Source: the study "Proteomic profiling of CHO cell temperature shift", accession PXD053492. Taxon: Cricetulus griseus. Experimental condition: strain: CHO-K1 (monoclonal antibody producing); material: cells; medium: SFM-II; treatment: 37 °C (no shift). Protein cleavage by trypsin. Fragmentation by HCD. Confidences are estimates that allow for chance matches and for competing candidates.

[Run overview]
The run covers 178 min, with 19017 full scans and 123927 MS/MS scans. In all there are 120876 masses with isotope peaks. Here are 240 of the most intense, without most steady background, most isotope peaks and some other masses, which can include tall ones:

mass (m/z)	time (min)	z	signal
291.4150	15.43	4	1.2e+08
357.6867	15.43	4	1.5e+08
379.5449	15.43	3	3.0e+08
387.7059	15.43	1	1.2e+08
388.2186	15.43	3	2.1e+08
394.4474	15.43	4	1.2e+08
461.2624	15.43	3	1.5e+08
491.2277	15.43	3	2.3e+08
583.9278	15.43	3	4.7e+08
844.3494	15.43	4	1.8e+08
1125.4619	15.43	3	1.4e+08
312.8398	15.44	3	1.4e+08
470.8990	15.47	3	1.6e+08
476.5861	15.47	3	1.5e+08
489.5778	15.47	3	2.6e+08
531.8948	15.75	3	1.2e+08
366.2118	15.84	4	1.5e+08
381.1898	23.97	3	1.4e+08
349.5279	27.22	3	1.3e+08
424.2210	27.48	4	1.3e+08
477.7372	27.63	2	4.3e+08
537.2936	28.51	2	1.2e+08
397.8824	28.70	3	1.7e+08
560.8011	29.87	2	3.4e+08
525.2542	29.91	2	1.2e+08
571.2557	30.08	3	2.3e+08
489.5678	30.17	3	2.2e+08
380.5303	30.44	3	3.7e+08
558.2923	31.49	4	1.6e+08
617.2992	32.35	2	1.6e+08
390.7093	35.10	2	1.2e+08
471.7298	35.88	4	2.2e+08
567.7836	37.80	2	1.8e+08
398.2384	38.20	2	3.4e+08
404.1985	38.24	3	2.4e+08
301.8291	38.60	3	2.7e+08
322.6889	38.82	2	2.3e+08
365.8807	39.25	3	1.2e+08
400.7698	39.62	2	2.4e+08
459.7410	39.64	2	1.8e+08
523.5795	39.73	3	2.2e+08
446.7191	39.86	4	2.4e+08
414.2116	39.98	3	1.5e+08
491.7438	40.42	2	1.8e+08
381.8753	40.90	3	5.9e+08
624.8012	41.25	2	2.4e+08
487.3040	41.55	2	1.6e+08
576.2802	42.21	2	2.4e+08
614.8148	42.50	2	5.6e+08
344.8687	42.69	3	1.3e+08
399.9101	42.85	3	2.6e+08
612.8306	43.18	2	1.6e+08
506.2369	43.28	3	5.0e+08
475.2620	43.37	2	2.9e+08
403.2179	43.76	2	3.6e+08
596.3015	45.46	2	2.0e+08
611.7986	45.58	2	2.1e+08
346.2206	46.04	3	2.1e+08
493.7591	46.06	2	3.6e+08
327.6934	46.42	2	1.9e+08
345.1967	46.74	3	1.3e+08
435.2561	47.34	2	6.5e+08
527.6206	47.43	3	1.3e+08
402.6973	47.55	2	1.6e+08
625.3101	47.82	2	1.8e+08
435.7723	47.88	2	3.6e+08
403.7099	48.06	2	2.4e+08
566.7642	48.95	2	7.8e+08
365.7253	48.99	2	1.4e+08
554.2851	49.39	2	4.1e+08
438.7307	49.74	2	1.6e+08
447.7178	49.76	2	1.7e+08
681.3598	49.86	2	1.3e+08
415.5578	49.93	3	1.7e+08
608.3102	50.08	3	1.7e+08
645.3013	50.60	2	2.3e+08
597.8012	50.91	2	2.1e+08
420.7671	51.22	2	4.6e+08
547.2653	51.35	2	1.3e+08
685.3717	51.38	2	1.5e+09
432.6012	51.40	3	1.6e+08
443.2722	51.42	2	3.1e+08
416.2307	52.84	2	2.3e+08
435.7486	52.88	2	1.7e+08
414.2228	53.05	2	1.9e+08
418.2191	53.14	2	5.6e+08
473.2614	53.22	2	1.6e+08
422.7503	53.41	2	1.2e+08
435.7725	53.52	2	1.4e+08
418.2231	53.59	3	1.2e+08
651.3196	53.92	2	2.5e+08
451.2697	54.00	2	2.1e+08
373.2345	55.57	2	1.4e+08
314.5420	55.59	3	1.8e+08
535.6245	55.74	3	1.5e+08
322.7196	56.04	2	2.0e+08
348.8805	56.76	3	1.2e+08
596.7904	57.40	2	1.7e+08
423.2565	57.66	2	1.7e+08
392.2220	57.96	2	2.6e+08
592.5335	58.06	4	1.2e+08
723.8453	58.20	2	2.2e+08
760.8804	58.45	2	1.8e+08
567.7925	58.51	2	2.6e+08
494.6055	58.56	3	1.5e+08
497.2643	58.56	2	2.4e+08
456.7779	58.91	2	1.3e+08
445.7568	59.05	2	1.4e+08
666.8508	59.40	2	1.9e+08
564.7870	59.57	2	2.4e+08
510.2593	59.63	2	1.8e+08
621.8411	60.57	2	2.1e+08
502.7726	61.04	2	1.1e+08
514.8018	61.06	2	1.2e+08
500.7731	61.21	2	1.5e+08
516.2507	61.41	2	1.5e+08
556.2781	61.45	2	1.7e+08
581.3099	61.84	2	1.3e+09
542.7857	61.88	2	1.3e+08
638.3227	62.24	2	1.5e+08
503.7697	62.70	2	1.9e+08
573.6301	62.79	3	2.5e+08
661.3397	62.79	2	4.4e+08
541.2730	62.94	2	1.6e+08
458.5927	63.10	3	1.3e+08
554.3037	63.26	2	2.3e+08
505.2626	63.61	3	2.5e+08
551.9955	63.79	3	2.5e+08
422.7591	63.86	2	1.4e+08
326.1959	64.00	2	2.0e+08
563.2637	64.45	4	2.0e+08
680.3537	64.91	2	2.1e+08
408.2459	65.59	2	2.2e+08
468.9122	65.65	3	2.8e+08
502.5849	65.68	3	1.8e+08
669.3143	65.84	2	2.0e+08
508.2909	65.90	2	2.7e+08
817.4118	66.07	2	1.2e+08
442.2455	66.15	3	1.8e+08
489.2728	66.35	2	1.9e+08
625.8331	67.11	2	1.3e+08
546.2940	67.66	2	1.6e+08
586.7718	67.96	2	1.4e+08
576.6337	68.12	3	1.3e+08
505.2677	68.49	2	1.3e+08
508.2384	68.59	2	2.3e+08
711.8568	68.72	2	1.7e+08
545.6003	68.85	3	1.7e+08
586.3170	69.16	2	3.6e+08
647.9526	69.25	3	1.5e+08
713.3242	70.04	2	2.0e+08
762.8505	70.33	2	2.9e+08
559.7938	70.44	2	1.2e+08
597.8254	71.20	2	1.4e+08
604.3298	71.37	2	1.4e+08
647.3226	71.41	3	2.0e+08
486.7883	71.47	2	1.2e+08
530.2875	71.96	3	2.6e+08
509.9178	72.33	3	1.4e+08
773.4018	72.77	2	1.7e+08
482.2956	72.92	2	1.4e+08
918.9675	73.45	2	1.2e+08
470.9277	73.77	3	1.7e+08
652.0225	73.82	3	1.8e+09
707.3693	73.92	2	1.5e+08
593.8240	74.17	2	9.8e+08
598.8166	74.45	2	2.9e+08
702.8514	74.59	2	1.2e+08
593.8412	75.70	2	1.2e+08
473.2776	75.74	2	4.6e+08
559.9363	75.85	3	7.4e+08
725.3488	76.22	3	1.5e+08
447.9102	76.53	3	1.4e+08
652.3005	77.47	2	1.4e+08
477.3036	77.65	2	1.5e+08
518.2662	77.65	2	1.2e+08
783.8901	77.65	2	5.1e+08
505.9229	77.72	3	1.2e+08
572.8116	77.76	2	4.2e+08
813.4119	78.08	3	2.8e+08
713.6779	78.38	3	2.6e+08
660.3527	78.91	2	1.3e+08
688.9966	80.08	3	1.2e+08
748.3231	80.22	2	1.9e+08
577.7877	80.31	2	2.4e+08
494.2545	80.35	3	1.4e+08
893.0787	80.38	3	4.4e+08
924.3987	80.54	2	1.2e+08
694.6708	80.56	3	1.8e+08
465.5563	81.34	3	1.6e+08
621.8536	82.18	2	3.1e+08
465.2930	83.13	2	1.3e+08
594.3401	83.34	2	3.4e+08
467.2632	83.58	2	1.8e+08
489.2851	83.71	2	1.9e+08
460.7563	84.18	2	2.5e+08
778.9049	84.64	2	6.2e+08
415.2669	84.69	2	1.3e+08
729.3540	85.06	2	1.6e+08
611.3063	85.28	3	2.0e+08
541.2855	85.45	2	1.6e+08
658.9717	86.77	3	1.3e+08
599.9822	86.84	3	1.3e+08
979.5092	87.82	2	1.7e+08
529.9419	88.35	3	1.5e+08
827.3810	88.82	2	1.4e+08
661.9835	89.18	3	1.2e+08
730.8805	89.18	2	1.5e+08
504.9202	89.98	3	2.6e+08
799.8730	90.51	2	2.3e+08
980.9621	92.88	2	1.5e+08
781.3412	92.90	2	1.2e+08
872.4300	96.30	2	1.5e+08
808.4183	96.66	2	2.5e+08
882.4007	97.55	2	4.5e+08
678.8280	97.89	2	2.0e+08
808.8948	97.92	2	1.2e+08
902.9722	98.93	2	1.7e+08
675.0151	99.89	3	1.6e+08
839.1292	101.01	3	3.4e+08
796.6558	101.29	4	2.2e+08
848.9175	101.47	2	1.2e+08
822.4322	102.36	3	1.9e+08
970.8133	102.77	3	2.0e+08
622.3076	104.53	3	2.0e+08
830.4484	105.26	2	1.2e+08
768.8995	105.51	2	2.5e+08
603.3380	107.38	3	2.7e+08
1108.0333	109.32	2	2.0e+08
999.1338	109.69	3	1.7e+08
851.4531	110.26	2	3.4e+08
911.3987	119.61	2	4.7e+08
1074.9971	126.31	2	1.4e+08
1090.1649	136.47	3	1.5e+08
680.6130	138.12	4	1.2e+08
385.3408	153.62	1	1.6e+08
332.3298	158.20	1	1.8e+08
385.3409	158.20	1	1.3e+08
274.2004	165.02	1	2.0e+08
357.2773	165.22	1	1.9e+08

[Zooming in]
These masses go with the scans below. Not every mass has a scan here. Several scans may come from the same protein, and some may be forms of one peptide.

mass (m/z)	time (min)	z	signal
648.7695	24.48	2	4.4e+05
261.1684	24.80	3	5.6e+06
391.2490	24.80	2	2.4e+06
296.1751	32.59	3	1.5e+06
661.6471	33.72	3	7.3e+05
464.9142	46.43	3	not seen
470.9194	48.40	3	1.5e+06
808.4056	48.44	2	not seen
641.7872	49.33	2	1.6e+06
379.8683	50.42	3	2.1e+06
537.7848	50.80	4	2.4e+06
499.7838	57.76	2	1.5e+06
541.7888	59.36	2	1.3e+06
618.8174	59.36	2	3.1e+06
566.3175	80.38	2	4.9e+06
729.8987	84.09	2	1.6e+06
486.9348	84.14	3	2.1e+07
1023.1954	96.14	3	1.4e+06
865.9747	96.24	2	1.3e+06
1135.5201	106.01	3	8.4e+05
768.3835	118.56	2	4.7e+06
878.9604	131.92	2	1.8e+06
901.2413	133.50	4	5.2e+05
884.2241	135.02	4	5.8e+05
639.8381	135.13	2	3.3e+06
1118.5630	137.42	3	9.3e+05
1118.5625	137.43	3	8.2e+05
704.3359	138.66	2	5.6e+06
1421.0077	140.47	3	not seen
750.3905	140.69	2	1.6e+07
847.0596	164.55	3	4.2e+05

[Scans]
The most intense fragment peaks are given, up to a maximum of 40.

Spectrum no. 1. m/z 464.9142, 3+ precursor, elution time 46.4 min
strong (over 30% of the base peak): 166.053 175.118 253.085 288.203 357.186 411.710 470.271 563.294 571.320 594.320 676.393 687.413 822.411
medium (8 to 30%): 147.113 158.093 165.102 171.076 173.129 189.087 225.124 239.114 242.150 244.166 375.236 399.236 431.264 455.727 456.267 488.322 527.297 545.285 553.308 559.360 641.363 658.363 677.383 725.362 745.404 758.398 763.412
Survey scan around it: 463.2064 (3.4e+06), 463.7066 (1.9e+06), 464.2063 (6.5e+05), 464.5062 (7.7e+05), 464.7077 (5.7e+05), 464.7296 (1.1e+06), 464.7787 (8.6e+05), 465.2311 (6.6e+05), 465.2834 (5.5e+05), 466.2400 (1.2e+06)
Assignment: RAEITPMYGVQK, 0.99
Protein: Growth hormone-inducible transmembrane protein (Ghitm, G3HLR4)
Labelled peaks: 147.113 = y1; 431.264 = y4; 594.320 = y5; 725.362 = y6; 822.411 = y7; 411.710 = y7^2+; 357.186 = b3; 470.271 = b4; 571.320 = b5; 553.308 = b5-18

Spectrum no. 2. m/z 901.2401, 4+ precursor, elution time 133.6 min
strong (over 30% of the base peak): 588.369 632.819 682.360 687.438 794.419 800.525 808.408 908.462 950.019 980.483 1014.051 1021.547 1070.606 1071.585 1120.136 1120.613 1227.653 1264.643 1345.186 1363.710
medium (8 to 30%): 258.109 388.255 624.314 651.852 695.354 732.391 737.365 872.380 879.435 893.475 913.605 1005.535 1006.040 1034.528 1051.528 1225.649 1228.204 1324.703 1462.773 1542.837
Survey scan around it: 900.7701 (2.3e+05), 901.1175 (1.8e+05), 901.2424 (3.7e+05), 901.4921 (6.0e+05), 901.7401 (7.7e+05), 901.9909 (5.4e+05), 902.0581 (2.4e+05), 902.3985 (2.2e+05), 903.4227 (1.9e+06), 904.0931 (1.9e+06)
Assignment: VMDVHLVNIQDVVLQENLEKEDQILVSLAGLK, 0.90
Protein: TBC1 domain family member 5 (Tbc1d5, A0A9J7JAR7)
Labelled peaks: 388.255 = y4; 588.369 = y6; 687.438 = y7; 800.525 = y8; 913.605 = y9; 950.019 = y17^2+; 1014.051 = y18^2+; 1070.606 = y19^2+; 1120.136 = y20^2+; 695.354 = b6; 794.419 = b7; 908.462 = b8; 1021.547 = b9; 1264.643 = b11; 632.819 = b11^2+; 1363.710 = b12; 682.360 = b12^2+; 1462.773 = b13; 1345.186 = b23^2+; 1005.535 = b26^3+; 1034.528 = b27^3+; 624.314 = b11-17^2+; 258.109 = int. QE

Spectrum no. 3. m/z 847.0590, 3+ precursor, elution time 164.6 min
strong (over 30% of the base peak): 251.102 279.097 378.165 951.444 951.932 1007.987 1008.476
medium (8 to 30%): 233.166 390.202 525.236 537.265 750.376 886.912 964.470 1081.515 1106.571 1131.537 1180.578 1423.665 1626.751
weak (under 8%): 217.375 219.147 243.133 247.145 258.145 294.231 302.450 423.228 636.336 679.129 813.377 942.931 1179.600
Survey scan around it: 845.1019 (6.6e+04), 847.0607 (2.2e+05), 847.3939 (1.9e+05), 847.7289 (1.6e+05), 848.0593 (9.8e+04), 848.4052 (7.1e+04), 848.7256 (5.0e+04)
Assignment: DYVFIEFCVEDSKDVNVNFEK, 0.99
Protein: Prostaglandin E synthase 3 (I79_013473, G3HRM9)
Labelled peaks: 423.228 = y3; 537.265 = y4; 636.336 = y5; 750.376 = y6; 964.470 = y8; 1179.600 = y10; 1423.665 = y12; 813.377 = y14^2+; 886.912 = y15^2+; 951.444 = y16^2+; 1007.987 = y17^2+; 1081.515 = y18^2+; 279.097 = b2; 378.165 = b3; 525.236 = b4; 258.145 = y2-18; 942.931 = y16-17^2+; 251.102 = a2; 219.147 = int. VF-28; 243.133 = int. IE; 247.145 = int. VF; 390.202 = int. FIE

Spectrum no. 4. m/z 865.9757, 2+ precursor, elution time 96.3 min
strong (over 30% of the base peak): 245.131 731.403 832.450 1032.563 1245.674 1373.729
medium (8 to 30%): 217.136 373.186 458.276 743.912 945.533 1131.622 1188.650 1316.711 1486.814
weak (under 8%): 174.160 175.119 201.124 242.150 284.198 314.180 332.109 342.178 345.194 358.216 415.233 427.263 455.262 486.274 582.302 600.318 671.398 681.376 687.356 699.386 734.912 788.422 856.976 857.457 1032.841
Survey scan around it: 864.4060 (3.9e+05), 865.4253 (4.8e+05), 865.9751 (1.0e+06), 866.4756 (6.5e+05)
Assignment: MLLGAGGVSLTPSTSLAR, 0.99
Protein: Coiled-coil domain containing 137 (Ccdc137, A0A3L7H9Y5)
Labelled peaks: 175.119 = y1; 731.403 = y7; 832.450 = y8; 945.533 = y9; 1032.563 = y10; 1131.622 = y11; 1188.650 = y12; 1245.674 = y13; 1316.711 = y14; 1373.729 = y15; 1486.814 = y16; 743.912 = y16^2+; 245.131 = b2; 358.216 = b3; 415.233 = b4; 486.274 = b5; 600.318 = b7; 699.386 = b8; 734.912 = y16-18^2+; 582.302 = b7-18; 681.376 = b8-18; 217.136 = a2; 458.276 = a5; 856.976 = p-18^2+; 857.457 = p-17^2+; 201.124 = int. SL; 242.150 = int. LGA; 284.198 = int. LLG

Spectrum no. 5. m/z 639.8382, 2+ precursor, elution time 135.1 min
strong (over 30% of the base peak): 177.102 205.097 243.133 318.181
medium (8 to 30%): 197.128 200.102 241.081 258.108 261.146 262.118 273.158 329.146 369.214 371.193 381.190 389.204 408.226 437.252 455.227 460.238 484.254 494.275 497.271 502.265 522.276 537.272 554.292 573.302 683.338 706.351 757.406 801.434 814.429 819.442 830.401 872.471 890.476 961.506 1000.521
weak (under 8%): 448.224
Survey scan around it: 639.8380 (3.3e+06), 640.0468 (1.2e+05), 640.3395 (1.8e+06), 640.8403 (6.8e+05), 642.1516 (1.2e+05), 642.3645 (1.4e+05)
Assignment: GFLFGPSLAQEL, 0.99
Protein: Adenine phosphoribosyltransferase (APRT, P47952)
Labelled peaks: 261.146 = y2; 389.204 = y3; 460.238 = y4; 757.406 = y7; 814.429 = y8; 961.506 = y9; 205.097 = b2; 318.181 = b3; 522.276 = b5; 706.351 = b7; 819.442 = b8; 890.476 = b9; 243.133 = y2-18; 371.193 = y3-18; 801.434 = b8-18; 872.471 = b9-18; 1000.521 = b10-18; 177.102 = a2; 494.275 = a5; 200.102 = int. AQ; 258.108 = int. QE; 329.146 = int. AQE; 369.214 = int. PSLA; 408.226 = int. FLF; 497.271 = int. PSLAQ

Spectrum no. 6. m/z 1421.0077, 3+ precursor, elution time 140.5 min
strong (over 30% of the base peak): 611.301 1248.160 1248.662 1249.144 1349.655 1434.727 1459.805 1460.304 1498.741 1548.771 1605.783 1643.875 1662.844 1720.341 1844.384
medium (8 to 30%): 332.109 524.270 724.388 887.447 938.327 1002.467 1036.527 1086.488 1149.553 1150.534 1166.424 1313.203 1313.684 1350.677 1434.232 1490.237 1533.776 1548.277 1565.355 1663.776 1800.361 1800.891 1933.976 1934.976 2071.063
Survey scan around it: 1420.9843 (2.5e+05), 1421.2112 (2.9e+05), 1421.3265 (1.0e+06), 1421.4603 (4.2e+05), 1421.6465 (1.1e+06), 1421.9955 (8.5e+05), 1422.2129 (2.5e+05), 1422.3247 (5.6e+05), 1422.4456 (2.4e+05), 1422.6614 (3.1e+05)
Assignment: LMSDESC(+57.02)DLDVENEEPLTLHGTLEALSLFDYISTFEK, 0.90
Protein: SEC23-interacting protein isoform X1 (Sec23ip, A0A8C2MIY7)
Labelled peaks: 524.270 = y4; 611.301 = y5; 724.388 = y6; 887.447 = y7; 1002.467 = y8; 1149.553 = y9; 1349.655 = y11; 1533.776 = y13; 1662.844 = y14; 1933.976 = y17; 2071.063 = y18; 1248.160 = y22^2+; 1434.232 = y25^2+; 1498.741 = y26^2+; 1548.277 = y27^2+; 1605.783 = y28^2+; 938.327 = b8; 1166.424 = b10; 1490.237 = y26-17^2+; 332.109 = int. SDE; 1248.662 = y22^2+ isotope; 1434.727 = y25^2+ isotope; 1548.771 = y27^2+ isotope; 1934.976 = y17 isotope

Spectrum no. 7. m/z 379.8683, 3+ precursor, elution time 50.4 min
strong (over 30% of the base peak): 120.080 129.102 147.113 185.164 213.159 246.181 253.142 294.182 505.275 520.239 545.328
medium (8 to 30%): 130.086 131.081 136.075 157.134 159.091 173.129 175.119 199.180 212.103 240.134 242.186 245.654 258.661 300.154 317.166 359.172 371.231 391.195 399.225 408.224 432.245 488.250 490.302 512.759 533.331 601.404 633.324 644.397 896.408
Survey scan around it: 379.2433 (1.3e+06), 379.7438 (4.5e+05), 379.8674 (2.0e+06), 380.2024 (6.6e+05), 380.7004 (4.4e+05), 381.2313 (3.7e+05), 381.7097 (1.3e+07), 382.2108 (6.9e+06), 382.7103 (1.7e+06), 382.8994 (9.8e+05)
Assignment: IKEFDPNFK, 0.99
Protein: Large ribosomal subunit protein mL45 (Mrpl45, A0A8C2L6W2)
Labelled peaks: 147.113 = y1; 294.182 = y2; 408.224 = y3; 505.275 = y4; 253.142 = y4^2+; 896.408 = y7; 512.759 = y8^2+; 242.186 = b2; 371.231 = b3; 633.324 = b5; 317.166 = b5^2+; 129.102 = y1-18; 130.086 = y1-17; 391.195 = y3-17; 488.250 = y4-17; 359.172 = int. PNF; 520.239 = int. KEFD; 120.080 = immonium F

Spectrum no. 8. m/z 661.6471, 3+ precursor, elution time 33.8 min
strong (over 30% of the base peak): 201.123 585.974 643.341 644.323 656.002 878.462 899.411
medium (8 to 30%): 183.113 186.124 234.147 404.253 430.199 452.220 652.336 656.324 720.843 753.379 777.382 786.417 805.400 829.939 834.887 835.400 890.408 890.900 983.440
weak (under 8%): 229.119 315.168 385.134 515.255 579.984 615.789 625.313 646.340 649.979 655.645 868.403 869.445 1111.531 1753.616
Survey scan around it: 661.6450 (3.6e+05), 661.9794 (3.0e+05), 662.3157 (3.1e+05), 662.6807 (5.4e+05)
Assignment: GKEDISQNKDDTSLSMSK, 0.99
Protein: Oxysterol-binding protein (Osbpl8, A0A9J7F576)
Labelled peaks: 234.147 = y2; 452.220 = y4; 652.336 = y6; 753.379 = y7; 868.403 = y8; 983.440 = y9; 1111.531 = y10; 720.843 = y13^2+; 777.382 = y14^2+; 834.887 = y15^2+; 899.411 = y16^2+; 186.124 = b2; 315.168 = b3; 430.199 = b4; 615.789 = b11^2+; 890.408 = y16-18^2+; 890.900 = y16-17^2+; 655.645 = p-18^3+

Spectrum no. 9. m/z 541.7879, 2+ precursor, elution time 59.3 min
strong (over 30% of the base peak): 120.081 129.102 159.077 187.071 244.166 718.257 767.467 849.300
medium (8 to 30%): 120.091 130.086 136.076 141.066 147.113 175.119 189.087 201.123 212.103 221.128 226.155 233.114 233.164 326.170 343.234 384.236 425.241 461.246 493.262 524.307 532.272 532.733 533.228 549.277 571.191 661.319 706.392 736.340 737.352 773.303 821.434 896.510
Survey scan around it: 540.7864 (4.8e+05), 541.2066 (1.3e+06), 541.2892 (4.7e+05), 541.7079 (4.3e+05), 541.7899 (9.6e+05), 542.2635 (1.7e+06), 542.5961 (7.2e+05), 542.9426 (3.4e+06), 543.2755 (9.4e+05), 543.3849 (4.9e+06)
Assignment: GEEPDIVVPK, 0.99
Protein: Coiled-coil domain containing 137 (Ccdc137, A0A3L7H9Y5)
Labelled peaks: 147.113 = y1; 244.166 = y2; 343.234 = y3; 767.467 = y7; 384.236 = y7^2+; 896.510 = y8; 187.071 = b2; 129.102 = y1-18; 130.086 = y1-17; 226.155 = y2-18; 159.077 = a2; 326.170 = int. PDI; 425.241 = int. PDIV; 524.307 = int. PDIVV

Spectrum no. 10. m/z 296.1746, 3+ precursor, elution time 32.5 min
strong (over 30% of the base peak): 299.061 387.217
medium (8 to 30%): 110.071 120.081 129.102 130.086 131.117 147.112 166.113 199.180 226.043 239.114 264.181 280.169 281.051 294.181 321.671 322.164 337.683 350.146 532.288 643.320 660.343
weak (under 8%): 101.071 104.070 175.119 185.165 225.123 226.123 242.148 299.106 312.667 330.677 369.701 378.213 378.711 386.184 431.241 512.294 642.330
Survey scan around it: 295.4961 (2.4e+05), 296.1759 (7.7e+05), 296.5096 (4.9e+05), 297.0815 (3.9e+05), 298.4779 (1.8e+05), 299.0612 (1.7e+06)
Assignment: LLQTHFK, 0.99
Protein: SEC23-interacting protein isoform X1 (Sec23ip, A0A8C2MIY7)
Labelled peaks: 147.112 = y1; 294.181 = y2; 431.241 = y3; 532.288 = y4; 660.343 = y5; 330.677 = y5^2+; 387.217 = y6^2+; 129.102 = y1-18; 130.086 = y1-17; 642.330 = y5-18; 643.320 = y5-17; 321.671 = y5-18^2+; 322.164 = y5-17^2+; 378.213 = y6-18^2+; 199.180 = a2; 239.114 = int. TH; 242.148 = int. LQ; 386.184 = int. THF; 101.071 = immonium Q; 110.071 = immonium H; 120.081 = immonium F

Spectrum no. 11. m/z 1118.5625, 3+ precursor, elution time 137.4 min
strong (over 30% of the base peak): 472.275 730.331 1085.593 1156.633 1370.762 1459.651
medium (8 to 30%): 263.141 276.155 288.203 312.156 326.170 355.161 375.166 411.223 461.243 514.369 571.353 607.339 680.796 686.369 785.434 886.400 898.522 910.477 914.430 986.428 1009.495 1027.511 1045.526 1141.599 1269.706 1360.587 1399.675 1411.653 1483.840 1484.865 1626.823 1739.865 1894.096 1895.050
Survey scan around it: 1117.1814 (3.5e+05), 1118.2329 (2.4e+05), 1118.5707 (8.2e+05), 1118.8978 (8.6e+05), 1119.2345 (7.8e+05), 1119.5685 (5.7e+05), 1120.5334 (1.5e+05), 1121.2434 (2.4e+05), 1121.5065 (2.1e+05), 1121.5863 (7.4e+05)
Assignment: DFPEQLTTLPELETINLEENEIVDVPVEK, 0.90
Protein: Leucine-rich repeat protein SHOC-2 (Lrrc20, A0A8C2MBS6)
Labelled peaks: 276.155 = y2; 472.275 = y4; 571.353 = y5; 686.369 = y6; 785.434 = y7; 898.522 = y8; 1141.599 = y10; 1399.675 = y12; 1626.823 = y14; 730.331 = b6; 1045.526 = b9; 914.430 = b8-18; 1027.511 = b9-18; 312.156 = int. DVP; 326.170 = int. PVE; 355.161 = int. PEQ; 411.223 = int. VDVP

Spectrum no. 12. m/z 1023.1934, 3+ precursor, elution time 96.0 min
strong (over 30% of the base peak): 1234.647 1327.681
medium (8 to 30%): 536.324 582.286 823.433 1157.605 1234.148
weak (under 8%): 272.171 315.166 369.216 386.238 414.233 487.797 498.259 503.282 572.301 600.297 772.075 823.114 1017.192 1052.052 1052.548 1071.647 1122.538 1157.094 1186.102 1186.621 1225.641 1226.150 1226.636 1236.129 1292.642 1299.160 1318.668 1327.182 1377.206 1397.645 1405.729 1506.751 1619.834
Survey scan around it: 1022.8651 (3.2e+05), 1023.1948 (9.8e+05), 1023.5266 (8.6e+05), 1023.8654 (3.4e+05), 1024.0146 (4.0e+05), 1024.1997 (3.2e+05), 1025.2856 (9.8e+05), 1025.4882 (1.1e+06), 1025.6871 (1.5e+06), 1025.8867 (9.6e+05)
Assignment: SGLGVGEPGPLGGSGAGESQ(+0.98)MGLPPPPAALRPR, 0.70
Protein: Prostaglandin E2 receptor EP1 subtype (H671_3g9861, A0A061I954), if the peptide is right
Labelled peaks: 272.171 = y2; 487.797 = y9^2+; 1071.647 = y10; 536.324 = y10^2+; 1052.548 = y22^2+; 1157.605 = y24^2+; 1186.102 = y25^2+; 1234.647 = y26^2+; 1299.160 = y27^2+; 1327.681 = y28^2+; 1377.206 = y29^2+; 1405.729 = y30^2+; 315.166 = b4; 414.233 = b5; 600.297 = b7; 1225.641 = y26-18^2+; 1318.668 = y28-18^2+; 582.286 = b7-18; 386.238 = a5; 572.301 = a7; 1017.192 = p-18^3+; 1226.150 = y26-18^2+ isotope

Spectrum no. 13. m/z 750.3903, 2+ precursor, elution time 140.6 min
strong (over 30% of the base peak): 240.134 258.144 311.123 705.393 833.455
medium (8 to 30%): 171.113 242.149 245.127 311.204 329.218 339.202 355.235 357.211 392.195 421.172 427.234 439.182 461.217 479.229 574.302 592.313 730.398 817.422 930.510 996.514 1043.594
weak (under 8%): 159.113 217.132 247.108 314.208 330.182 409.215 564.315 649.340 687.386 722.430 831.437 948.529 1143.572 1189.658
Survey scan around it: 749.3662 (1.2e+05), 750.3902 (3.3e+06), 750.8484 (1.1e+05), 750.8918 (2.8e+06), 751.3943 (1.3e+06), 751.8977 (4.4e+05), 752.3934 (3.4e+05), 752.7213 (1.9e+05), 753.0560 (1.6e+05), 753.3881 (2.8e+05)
Assignment: LGSVPFFSLLQYE, 0.99
Protein: Adenine phosphoribosyltransferase (APRT, P47952)
Labelled peaks: 311.123 = y2; 439.182 = y3; 1143.572 = y9; 171.113 = b2; 258.144 = b3; 357.211 = b4; 948.529 = b9; 1189.658 = b11; 421.172 = y3-18; 240.134 = b3-18; 339.202 = b4-18; 730.398 = b7-18; 817.422 = b8-18; 930.510 = b9-18; 1043.594 = b10-18; 329.218 = a4; 217.132 = int. PF-28; 242.149 = int. LQ; 245.127 = int. PF; 314.208 = int. SLL; 355.235 = int. LLQ; 392.195 = int. PFF; 479.229 = int. PFFS; 592.313 = int. PFFSL; 705.393 = int. PFFSLL

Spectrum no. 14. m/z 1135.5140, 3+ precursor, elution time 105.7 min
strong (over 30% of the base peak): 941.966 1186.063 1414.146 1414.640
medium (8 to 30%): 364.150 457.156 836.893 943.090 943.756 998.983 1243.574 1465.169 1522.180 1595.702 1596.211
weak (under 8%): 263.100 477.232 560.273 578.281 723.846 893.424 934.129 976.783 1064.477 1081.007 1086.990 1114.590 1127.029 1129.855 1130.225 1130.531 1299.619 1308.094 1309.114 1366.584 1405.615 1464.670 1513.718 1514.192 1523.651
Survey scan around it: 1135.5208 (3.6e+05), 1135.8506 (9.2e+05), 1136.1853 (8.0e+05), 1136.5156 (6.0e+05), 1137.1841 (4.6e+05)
Assignment: TIFDTPDEDPNYNPLPEERPGGFAWGEGQR, 0.90
Protein: Derlin (Derl2, A0A9J7H4M2)
Labelled peaks: 1064.477 = y10; 723.846 = y13^2+; 836.893 = y15^2+; 893.424 = y16^2+; 941.966 = y17^2+; 998.983 = y18^2+; 1186.063 = y21^2+; 1243.574 = y22^2+; 1308.094 = y23^2+; 1414.146 = y25^2+; 1464.670 = y26^2+; 1522.180 = y27^2+; 1595.702 = y28^2+; 477.232 = b4; 578.281 = b5; 1299.619 = y12-18; 1405.615 = y25-17^2+; 560.273 = b5-18; 1129.855 = p-17^3+; 263.100 = int. FD; 364.150 = int. FDT; 457.156 = int. PDED; 1414.640 = y25^2+ isotope; 1465.169 = y26^2+ isotope; 1596.211 = y28^2+ isotope

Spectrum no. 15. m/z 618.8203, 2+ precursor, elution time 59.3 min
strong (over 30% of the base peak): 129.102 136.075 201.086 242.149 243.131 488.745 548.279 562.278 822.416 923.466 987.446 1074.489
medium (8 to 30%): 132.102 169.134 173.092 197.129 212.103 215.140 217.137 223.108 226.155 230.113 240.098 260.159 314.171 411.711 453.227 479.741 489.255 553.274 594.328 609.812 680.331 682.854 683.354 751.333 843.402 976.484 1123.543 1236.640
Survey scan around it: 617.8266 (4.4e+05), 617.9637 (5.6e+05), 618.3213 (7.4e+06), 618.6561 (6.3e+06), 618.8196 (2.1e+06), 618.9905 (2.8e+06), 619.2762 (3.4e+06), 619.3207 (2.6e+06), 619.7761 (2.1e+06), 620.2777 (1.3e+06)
Against scan 1, this peptide measures about 156.09 Da lighter. Shared peaks include scan 1's y5, y7 and y7^2+. Shifted by that mass: that scan's b3 to 201.086 (b2 here), b4 to 314.171 (b3 here).
Assignment: AEITPMYGVQK, 0.90
Protein: Growth hormone-inducible transmembrane protein (Ghitm, G3HLR4)
Labelled peaks: 594.328 = y5; 822.416 = y7; 411.711 = y7^2+; 923.466 = y8; 201.086 = b2; 314.171 = b3; 129.102 = y1-18; 453.227 = y8-18^2+; 173.092 = a2; 609.812 = p-18^2+; 136.075 = immonium Y

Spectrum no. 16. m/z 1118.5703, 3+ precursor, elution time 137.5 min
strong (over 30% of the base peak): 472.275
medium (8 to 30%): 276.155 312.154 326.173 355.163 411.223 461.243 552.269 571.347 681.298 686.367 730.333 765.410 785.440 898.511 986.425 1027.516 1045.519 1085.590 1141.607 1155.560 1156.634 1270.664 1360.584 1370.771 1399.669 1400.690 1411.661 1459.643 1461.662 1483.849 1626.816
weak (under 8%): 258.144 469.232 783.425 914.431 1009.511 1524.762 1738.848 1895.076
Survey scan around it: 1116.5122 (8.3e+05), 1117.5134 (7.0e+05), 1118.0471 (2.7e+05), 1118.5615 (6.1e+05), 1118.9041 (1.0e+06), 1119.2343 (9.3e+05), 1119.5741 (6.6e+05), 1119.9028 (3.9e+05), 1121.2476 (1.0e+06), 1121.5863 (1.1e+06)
Same precursor as scan 11 and at about the same time. The peaks in common include scan 11's y4, y5, y6, y7, y8, y10, y12 and y14.
Assignment: DFPEQLTTLPELETINLEENEIVDVPVEK, 0.90
Protein: Leucine-rich repeat protein SHOC-2 (Lrrc20, A0A8C2MBS6)
Labelled peaks: 276.155 = y2; 472.275 = y4; 571.347 = y5; 686.367 = y6; 785.440 = y7; 898.511 = y8; 1141.607 = y10; 1270.664 = y11; 1399.669 = y12; 1626.816 = y14; 730.333 = b6; 1045.519 = b9; 258.144 = y2-18; 914.431 = b8-18; 1027.516 = b9-18; 312.154 = int. DVP; 326.173 = int. PVE; 355.163 = int. PEQ; 411.223 = int. VDVP; 469.232 = int. PELE

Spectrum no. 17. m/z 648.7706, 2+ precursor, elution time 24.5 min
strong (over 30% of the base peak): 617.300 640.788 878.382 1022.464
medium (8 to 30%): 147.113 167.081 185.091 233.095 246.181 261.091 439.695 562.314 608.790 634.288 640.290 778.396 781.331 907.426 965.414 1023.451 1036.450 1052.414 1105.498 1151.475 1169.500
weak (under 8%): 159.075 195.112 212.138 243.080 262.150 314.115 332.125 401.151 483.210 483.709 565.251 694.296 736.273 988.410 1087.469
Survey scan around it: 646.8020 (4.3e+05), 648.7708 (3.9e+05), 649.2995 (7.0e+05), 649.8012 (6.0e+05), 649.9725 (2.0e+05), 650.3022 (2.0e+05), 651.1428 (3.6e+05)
Assignment: EMASPSESSESR, 0.99
Protein: SEC23-interacting protein isoform X1 (Sec23ip, A0A8C2MIY7)
Labelled peaks: 262.150 = y2; 565.251 = y5; 694.296 = y6; 781.331 = y7; 878.382 = y8; 439.695 = y8^2+; 965.414 = y9; 483.210 = y9^2+; 1036.450 = y10; 261.091 = b2; 332.125 = b3; 243.080 = b2-18; 314.115 = b3-18; 401.151 = b4-18; 233.095 = a2; 483.709 = y9^2+ isotope

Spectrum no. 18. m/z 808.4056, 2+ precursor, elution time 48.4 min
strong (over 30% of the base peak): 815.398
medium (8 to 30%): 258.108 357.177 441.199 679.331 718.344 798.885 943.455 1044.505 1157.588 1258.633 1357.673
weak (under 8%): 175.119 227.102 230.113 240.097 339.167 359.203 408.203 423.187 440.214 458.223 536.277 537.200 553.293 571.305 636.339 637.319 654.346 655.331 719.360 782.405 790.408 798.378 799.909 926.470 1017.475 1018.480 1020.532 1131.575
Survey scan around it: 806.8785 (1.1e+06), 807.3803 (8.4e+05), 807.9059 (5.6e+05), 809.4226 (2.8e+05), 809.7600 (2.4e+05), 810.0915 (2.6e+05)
Assignment: QEVTLTQPPGSSSQR with an M+1 precursor, 0.99
Protein: Coiled-coil domain containing 137 (Ccdc137, A0A3L7H9Y5)
Labelled peaks: 175.119 = y1; 718.344 = y7; 815.398 = y8; 408.203 = y8^2+; 943.455 = y9; 1044.505 = y10; 1157.588 = y11; 1258.633 = y12; 258.108 = b2; 357.177 = b3; 458.223 = b4; 571.305 = b5; 798.378 = y8-17; 240.097 = b2-18; 339.167 = b3-18; 440.214 = b4-18; 441.199 = b4-17; 553.293 = b5-18; 654.346 = b6-18; 655.331 = b6-17; 782.405 = b7-18; 230.113 = a2

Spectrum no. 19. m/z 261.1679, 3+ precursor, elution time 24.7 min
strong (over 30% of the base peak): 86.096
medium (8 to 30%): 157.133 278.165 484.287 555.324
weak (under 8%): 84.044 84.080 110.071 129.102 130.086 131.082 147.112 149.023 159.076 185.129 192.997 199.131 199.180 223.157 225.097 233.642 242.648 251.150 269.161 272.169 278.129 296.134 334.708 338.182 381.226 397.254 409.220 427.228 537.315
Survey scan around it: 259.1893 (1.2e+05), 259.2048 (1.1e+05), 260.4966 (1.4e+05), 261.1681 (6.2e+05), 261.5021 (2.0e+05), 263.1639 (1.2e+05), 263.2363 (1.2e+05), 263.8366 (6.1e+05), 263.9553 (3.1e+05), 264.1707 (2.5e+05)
Assignment: LLASHLK, 0.98
Protein: Adenine phosphoribosyltransferase (APRT, P47952)
Labelled peaks: 147.112 = y1; 397.254 = y3; 199.131 = y3^2+; 484.287 = y4; 242.648 = y4^2+; 555.324 = y5; 278.165 = y5^2+; 334.708 = y6^2+; 129.102 = y1-18; 130.086 = y1-17; 233.642 = y4-18^2+; 537.315 = y5-18; 269.161 = y5-18^2+; 199.180 = a2; 131.082 = int. AS-28; 157.133 = int. LA-28; 159.076 = int. AS; 185.129 = int. LA; 223.157 = int. HL-28; 225.097 = int. SH; 251.150 = int. HL; 296.134 = int. ASH; 338.182 = int. SHL; 409.220 = int. LASH; 84.080 = immonium K-17; 86.096 = immonium L/I; 110.071 = immonium H

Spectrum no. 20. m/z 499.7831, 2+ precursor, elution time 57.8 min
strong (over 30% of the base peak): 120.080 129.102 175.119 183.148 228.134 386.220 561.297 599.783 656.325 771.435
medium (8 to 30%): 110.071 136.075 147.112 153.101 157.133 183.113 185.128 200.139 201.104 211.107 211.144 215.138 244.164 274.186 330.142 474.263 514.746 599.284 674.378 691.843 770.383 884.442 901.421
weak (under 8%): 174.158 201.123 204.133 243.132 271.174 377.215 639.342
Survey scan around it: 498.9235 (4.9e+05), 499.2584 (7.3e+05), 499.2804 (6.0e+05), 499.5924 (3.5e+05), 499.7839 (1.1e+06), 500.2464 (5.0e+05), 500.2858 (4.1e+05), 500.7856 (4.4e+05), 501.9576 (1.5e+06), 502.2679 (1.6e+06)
Assignment: LNPLSAEVR, 0.99
Protein: Leucine-rich repeat protein SHOC-2 (Lrrc20, A0A8C2MBS6)
Labelled peaks: 175.119 = y1; 274.186 = y2; 474.263 = y4; 561.297 = y5; 674.378 = y6; 771.435 = y7; 386.220 = y7^2+; 228.134 = b2; 377.215 = y7-18^2+; 211.107 = b2-17; 200.139 = a2; 183.113 = int. LS-18; 183.148 = int. PL-28; 201.123 = int. LS; 211.144 = int. PL

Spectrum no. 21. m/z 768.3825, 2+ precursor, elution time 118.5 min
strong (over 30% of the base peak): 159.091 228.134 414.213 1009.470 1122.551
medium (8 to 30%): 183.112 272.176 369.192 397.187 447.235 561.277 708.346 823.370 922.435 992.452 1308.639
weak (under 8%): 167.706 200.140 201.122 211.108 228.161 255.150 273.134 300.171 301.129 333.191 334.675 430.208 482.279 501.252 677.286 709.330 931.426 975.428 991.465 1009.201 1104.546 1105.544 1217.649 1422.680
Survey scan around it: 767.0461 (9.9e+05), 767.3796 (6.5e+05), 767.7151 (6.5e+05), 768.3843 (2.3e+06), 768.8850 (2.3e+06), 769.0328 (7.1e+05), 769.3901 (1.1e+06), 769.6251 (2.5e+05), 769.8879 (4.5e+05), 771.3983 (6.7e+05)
Assignment: LNWLSVDFNNWK, 0.99
Protein: Prostaglandin E synthase 3 (I79_013473, G3HRM9)
Labelled peaks: 333.191 = y2; 447.235 = y3; 561.277 = y4; 708.346 = y5; 823.370 = y6; 922.435 = y7; 1009.470 = y8; 1122.551 = y9; 1308.639 = y10; 1422.680 = y11; 228.134 = b2; 414.213 = b3; 430.208 = y3-17; 991.465 = y8-18; 992.452 = y8-17; 1104.546 = y9-18; 211.108 = b2-17; 397.187 = b3-17; 200.140 = a2; 183.112 = int. LS-18; 201.122 = int. LS; 272.176 = int. WL-28; 273.134 = int. NW-28; 300.171 = int. WL; 301.129 = int. NW; 159.091 = immonium W; 1105.544 = y9-18 isotope

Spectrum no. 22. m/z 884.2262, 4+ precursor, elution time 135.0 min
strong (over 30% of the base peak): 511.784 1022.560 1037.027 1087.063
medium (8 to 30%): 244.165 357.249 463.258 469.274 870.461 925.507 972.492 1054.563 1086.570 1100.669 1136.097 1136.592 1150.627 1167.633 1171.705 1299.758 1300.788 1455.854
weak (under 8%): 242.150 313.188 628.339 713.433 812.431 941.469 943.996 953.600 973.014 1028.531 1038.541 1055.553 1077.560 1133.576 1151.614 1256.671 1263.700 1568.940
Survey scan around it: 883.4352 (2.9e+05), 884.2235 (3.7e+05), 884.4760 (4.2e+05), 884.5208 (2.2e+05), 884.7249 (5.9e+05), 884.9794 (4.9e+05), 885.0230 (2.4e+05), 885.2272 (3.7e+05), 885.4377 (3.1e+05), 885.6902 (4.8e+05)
Assignment: AVDRLEQELLKDTVEFGEVVLQPPDLTVQPR, 0.90
Protein: Coiled-coil domain containing 137 (Ccdc137, A0A3L7H9Y5)
Labelled peaks: 713.433 = y6; 925.507 = y8; 463.258 = y8^2+; 1022.560 = y9; 511.784 = y9^2+; 1150.627 = y10; 1263.700 = y11; 812.431 = b7; 941.469 = b8; 1054.563 = b9; 1167.633 = b10; 870.461 = b15^2+; 943.996 = b16^2+; 972.492 = b17^2+; 1037.027 = b18^2+; 1086.570 = b19^2+; 1136.097 = b20^2+; 1256.671 = b22^2+; 1133.576 = y10-17; 1077.560 = b19-18^2+; 242.150 = int. LQ; 1087.063 = b19^2+ isotope; 1136.592 = b20^2+ isotope

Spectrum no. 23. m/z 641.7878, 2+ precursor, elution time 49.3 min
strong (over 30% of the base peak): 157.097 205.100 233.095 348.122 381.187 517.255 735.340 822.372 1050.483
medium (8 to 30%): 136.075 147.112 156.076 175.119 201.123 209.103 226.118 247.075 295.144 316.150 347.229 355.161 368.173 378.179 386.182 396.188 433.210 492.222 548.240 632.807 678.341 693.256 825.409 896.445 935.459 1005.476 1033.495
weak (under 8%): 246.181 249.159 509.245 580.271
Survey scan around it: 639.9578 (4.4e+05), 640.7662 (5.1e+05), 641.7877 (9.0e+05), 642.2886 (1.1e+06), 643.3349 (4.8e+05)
Assignment: TMDISPEQPQH, 0.99
Protein: SEC23-interacting protein isoform X1 (Sec23ip, A0A8C2MIY7)
Labelled peaks: 156.076 = y1; 381.187 = y3; 509.245 = y4; 735.340 = y6; 368.173 = y6^2+; 822.372 = y7; 935.459 = y8; 1050.483 = y9; 233.095 = b2; 348.122 = b3; 548.240 = b5; 492.222 = y4-17; 205.100 = a2; 201.123 = int. IS; 226.118 = int. QP; 247.075 = int. MD; 316.150 = int. DIS; 355.161 = int. PEQ; 580.271 = int. PEQPQ

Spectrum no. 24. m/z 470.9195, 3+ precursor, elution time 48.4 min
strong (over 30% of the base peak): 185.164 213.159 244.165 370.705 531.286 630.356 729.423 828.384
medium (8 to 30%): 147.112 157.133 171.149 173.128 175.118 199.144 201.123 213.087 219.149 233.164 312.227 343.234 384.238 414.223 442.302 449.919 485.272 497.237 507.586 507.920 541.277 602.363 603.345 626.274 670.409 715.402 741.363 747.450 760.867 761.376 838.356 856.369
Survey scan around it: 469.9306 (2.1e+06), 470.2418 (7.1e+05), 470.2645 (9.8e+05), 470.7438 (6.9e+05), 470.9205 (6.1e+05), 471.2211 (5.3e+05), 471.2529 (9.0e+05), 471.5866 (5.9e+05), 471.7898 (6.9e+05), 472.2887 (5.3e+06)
Compared with scan 9, the neutral mass is about 328.18 Da heavier. The peaks in common include that scan's y1, y2, y3 and y7^2+.
Assignment: EAKGEEPDIVVPK, 0.99
Protein: Coiled-coil domain containing 137 (Ccdc137, A0A3L7H9Y5)
Labelled peaks: 147.112 = y1; 244.165 = y2; 343.234 = y3; 442.302 = y4; 670.409 = y6; 384.238 = y7^2+; 856.369 = b8; 497.237 = b5-18; 626.274 = b6-18; 838.356 = b8-18; 312.227 = int. IVV

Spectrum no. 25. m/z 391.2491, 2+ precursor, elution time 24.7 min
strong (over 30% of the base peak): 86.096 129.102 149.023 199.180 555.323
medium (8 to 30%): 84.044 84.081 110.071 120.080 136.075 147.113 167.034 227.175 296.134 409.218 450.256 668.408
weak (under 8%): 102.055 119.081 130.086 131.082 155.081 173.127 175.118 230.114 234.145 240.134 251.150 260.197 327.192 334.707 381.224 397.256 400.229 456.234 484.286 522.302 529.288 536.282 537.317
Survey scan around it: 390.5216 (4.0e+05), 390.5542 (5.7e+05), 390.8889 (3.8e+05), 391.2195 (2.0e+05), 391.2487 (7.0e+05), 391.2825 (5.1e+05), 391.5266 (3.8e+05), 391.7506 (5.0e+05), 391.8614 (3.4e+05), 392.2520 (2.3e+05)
The same neutral mass as scan 19, at another charge and at about the same time. The peaks in common include that scan's y1, y3, y4, y5 and y6^2+.
Assignment: LLASHLK, 0.98
Protein: Adenine phosphoribosyltransferase (APRT, P47952)
Labelled peaks: 147.113 = y1; 260.197 = y2; 397.256 = y3; 484.286 = y4; 555.323 = y5; 668.408 = y6; 334.707 = y6^2+; 227.175 = b2; 522.302 = b5; 129.102 = y1-18; 130.086 = y1-17; 537.317 = y5-18; 199.180 = a2; 251.150 = int. HL; 296.134 = int. ASH; 409.218 = int. LASH; 84.081 = immonium K-17; 86.096 = immonium L/I; 110.071 = immonium H

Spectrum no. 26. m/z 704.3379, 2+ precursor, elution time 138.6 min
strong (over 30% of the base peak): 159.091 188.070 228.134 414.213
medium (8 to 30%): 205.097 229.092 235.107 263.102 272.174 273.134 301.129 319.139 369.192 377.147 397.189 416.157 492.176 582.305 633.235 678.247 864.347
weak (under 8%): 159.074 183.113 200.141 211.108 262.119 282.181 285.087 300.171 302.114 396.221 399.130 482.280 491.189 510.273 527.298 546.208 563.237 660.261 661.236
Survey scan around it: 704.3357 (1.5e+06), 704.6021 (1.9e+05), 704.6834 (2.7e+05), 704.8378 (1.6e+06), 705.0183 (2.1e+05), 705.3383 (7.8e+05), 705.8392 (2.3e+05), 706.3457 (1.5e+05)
Against scan 21, the neutral mass is about 128.09 Da lighter. Shared peaks include that scan's b2 and b3. Moved by the same mass: scan 21's y2 to 205.097 (y1 here), y3 to 319.139 (y2 here).
Assignment: LNWLSVDFNNW, 0.99
Protein: Prostaglandin E synthase 3 (I79_013473, G3HRM9)
Labelled peaks: 205.097 = y1; 319.139 = y2; 228.134 = b2; 414.213 = b3; 527.298 = b4; 301.129 = y2-18; 302.114 = y2-17; 416.157 = y3-17; 678.247 = y5-17; 864.347 = y7-17; 211.108 = b2-17; 397.189 = b3-17; 510.273 = b4-17; 200.141 = a2; 229.092 = int. NN; 235.107 = int. DF-28; 262.119 = int. FN; 263.102 = int. DF; 272.174 = int. WL-28; 300.171 = int. WL; 377.147 = int. DFN; 491.189 = int. DFNN; 159.091 = immonium W

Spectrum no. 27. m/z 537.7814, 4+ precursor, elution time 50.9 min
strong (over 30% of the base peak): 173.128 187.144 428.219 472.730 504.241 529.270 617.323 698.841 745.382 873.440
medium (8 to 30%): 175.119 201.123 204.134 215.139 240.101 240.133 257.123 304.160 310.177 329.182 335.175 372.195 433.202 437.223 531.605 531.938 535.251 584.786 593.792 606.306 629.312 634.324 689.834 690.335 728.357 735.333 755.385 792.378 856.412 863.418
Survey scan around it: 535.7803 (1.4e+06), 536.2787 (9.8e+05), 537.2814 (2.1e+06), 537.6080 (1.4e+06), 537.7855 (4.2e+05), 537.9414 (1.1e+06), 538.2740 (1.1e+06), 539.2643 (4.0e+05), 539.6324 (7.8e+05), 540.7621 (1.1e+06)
Assignment: VIGGMVWNSAMRRSLSVER, 0.30
Protein: Tyrosine-protein phosphatase non-receptor type (Ptpn3, A0A9J7GNR2), if the peptide is right
Labelled peaks: 175.119 = y1; 304.160 = y2; 873.440 = b16^2+

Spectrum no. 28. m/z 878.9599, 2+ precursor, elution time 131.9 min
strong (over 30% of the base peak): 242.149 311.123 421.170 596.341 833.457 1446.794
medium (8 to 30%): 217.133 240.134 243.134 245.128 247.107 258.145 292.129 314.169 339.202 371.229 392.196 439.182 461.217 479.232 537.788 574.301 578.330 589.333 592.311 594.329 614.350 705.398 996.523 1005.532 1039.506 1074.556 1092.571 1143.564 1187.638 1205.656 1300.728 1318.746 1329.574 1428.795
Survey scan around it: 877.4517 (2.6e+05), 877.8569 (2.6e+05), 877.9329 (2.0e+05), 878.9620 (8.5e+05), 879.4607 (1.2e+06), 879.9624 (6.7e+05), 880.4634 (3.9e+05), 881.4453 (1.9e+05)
Relative to scan 13, this peptide measures about 257.14 Da heavier. Shared peaks include scan 13's y2, y3 and y9. Moved by the same mass: scan 13's b4 to 614.350 (b6 here), b9 to 1205.656 (b11 here), b11 to 1446.794 (b13 here).
Assignment: EKLGSVPFFSLLQYE, 0.99
Protein: Adenine phosphoribosyltransferase (APRT, P47952)
Labelled peaks: 311.123 = y2; 439.182 = y3; 1143.564 = y9; 258.145 = b2; 371.229 = b3; 614.350 = b6; 1005.532 = b9; 1092.571 = b10; 1205.656 = b11; 1318.746 = b12; 1446.794 = b13; 421.170 = y3-18; 240.134 = b2-18; 596.341 = b6-18; 1074.556 = b10-18; 537.788 = b10-18^2+; 1187.638 = b11-18; 594.329 = b11-18^2+; 1300.728 = b12-18; 1428.795 = b13-18; 217.133 = int. PF-28; 242.149 = int. LQ; 245.128 = int. PF; 292.129 = int. QY; 392.196 = int. PFF; 479.232 = int. PFFS; 592.311 = int. PFFSL; 705.398 = int. PFFSLL

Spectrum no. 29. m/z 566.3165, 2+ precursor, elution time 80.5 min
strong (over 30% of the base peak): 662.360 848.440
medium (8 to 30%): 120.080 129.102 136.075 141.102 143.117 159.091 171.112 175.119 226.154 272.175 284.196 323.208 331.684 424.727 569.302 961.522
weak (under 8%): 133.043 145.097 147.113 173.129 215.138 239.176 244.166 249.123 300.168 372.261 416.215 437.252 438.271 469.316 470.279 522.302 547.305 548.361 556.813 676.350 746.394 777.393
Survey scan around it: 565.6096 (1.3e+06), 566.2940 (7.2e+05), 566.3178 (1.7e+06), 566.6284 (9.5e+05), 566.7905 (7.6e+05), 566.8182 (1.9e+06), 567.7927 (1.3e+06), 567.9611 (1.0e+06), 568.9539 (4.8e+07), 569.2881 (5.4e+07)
Assignment: AVIWPQYVR, 0.99
Protein: Growth hormone-inducible transmembrane protein (Ghitm, G3HLR4)
Labelled peaks: 175.119 = y1; 437.252 = y3; 662.360 = y5; 331.684 = y5^2+; 848.440 = y6; 424.727 = y6^2+; 961.522 = y7; 171.112 = b2; 284.196 = b3; 470.279 = b4; 416.215 = y6-17^2+; 143.117 = a2; 272.175 = int. IW-28; 300.168 = int. IW; 136.075 = immonium Y; 159.091 = immonium W

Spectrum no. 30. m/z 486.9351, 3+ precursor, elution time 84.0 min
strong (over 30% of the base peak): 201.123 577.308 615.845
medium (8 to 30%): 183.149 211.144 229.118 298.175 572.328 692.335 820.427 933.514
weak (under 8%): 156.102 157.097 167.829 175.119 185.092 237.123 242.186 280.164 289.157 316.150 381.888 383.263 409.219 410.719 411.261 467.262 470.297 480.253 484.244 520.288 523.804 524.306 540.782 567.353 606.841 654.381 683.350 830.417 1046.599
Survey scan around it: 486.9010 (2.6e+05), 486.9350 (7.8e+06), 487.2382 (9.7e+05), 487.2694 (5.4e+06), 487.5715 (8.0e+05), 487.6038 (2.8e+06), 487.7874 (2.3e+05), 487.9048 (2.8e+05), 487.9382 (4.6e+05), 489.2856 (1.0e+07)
Assignment: DISPLLKDPASFR, 0.99
Protein: Adenine phosphoribosyltransferase (APRT, P47952)
Labelled peaks: 175.119 = y1; 409.219 = y3; 480.253 = y4; 577.308 = y5; 289.157 = y5^2+; 692.335 = y6; 820.427 = y7; 410.719 = y7^2+; 933.514 = y8; 467.262 = y8^2+; 1046.599 = y9; 523.804 = y9^2+; 572.328 = y10^2+; 381.888 = y10^3+; 615.845 = y11^2+; 229.118 = b2; 316.150 = b3; 606.841 = y11-18^2+; 201.123 = a2; 157.097 = int. SP-28; 183.149 = int. PL-28; 185.092 = int. SP; 211.144 = int. PL; 242.186 = int. LK; 280.164 = int. ISP-18; 298.175 = int. ISP; 411.261 = int. ISPL; 470.297 = int. LLKD; 567.353 = int. PLLKD; 524.306 = y9^2+ isotope

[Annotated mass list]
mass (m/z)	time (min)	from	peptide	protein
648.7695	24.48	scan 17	EMASPSESSESR	Sec23ip
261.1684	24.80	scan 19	LLASHLK	APRT
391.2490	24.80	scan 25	LLASHLK	APRT
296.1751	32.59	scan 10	LLQTHFK	Sec23ip
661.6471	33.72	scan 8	GKEDISQNKDDTSLSMSK	Osbpl8
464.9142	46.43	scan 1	RAEITPMYGVQK	Ghitm
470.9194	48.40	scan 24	EAKGEEPDIVVPK	Ccdc137
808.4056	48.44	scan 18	QEVTLTQPPGSSSQR with an M+1 precursor	Ccdc137
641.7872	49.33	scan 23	TMDISPEQPQH	Sec23ip
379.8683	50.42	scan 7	IKEFDPNFK	Mrpl45
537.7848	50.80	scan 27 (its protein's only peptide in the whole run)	VIGGMVWNSAMRRSLSVER (only a guess)	Ptpn3, if the peptide is right (rests on one peptide)
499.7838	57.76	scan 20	LNPLSAEVR	Lrrc20
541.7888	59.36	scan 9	GEEPDIVVPK	Ccdc137
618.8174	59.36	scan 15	AEITPMYGVQK	Ghitm
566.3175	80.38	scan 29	AVIWPQYVR	Ghitm
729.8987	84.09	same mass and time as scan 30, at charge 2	DISPLLKDPASFR	APRT
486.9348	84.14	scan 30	DISPLLKDPASFR	APRT
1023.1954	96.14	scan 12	SGLGVGEPGPLGGSGAGESQ(+0.98)MGLPPPPAALRPR (uncertain)	Prostaglandin E2 receptor EP1 subtype (A0A061I954), if the peptide is right
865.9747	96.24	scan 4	MLLGAGGVSLTPSTSLAR	Ccdc137
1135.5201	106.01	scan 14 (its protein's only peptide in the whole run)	TIFDTPDEDPNYNPLPEERPGGFAWGEGQR	Derl2 (rests on one peptide)
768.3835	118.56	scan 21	LNWLSVDFNNWK	Prostaglandin E synthase 3 (G3HRM9)
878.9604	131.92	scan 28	EKLGSVPFFSLLQYE	APRT
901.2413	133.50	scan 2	VMDVHLVNIQDVVLQENLEKEDQILVSLAGLK	Tbc1d5
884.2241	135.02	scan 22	AVDRLEQELLKDTVEFGEVVLQPPDLTVQPR	Ccdc137
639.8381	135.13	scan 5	GFLFGPSLAQEL	APRT
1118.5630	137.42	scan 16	DFPEQLTTLPELETINLEENEIVDVPVEK	Lrrc20
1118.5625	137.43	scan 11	DFPEQLTTLPELETINLEENEIVDVPVEK	Lrrc20
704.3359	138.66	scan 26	LNWLSVDFNNW	Prostaglandin E synthase 3 (G3HRM9)
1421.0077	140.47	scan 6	LMSDESC(+57.02)DLDVENEEPLTLHGTLEALSLFDYISTFEK	Sec23ip
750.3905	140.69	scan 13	LGSVPFFSLLQYE	APRT
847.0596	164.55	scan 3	DYVFIEFCVEDSKDVNVNFEK	Prostaglandin E synthase 3 (G3HRM9)

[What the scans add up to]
- Scans 1, 15 and 29: 3 peptides of Growth hormone-inducible transmembrane protein (Ghitm, G3HLR4). These scans cover residues 113-121 and 301-312 of its 345 residues.
- Scans 3, 21 and 26: 3 peptides of Prostaglandin E synthase 3 (I79_013473, G3HRM9). These scans cover residues 12-32 and 95-106 of its 214 residues.
- Scans 4, 9, 18, 22 and 24: 5 peptides of Coiled-coil domain containing 137 (Ccdc137, A0A3L7H9Y5). These scans cover residues 101-113, 181-211, 228-245 and 269-283 of its 289 residues.
- Scans 5, 13, 19, 25, 28 and 30: 5 peptides of Adenine phosphoribosyltransferase (APRT, P47952). These scans cover residues 28-40, 45-51, 68-79 and 166-180 of its 180 residues.
- Scans 6, 10, 17 and 23: 4 peptides of SEC23-interacting protein isoform X1 (Sec23ip, A0A8C2MIY7). These scans cover residues 475-481, 628-664, 732-743 and 986-996 of its 996 residues.
- Scans 11, 16 and 20: 2 peptides of Leucine-rich repeat protein SHOC-2 (Lrrc20, A0A8C2MBS6). These scans cover residues 111-139 and 153-161 of its 184 residues.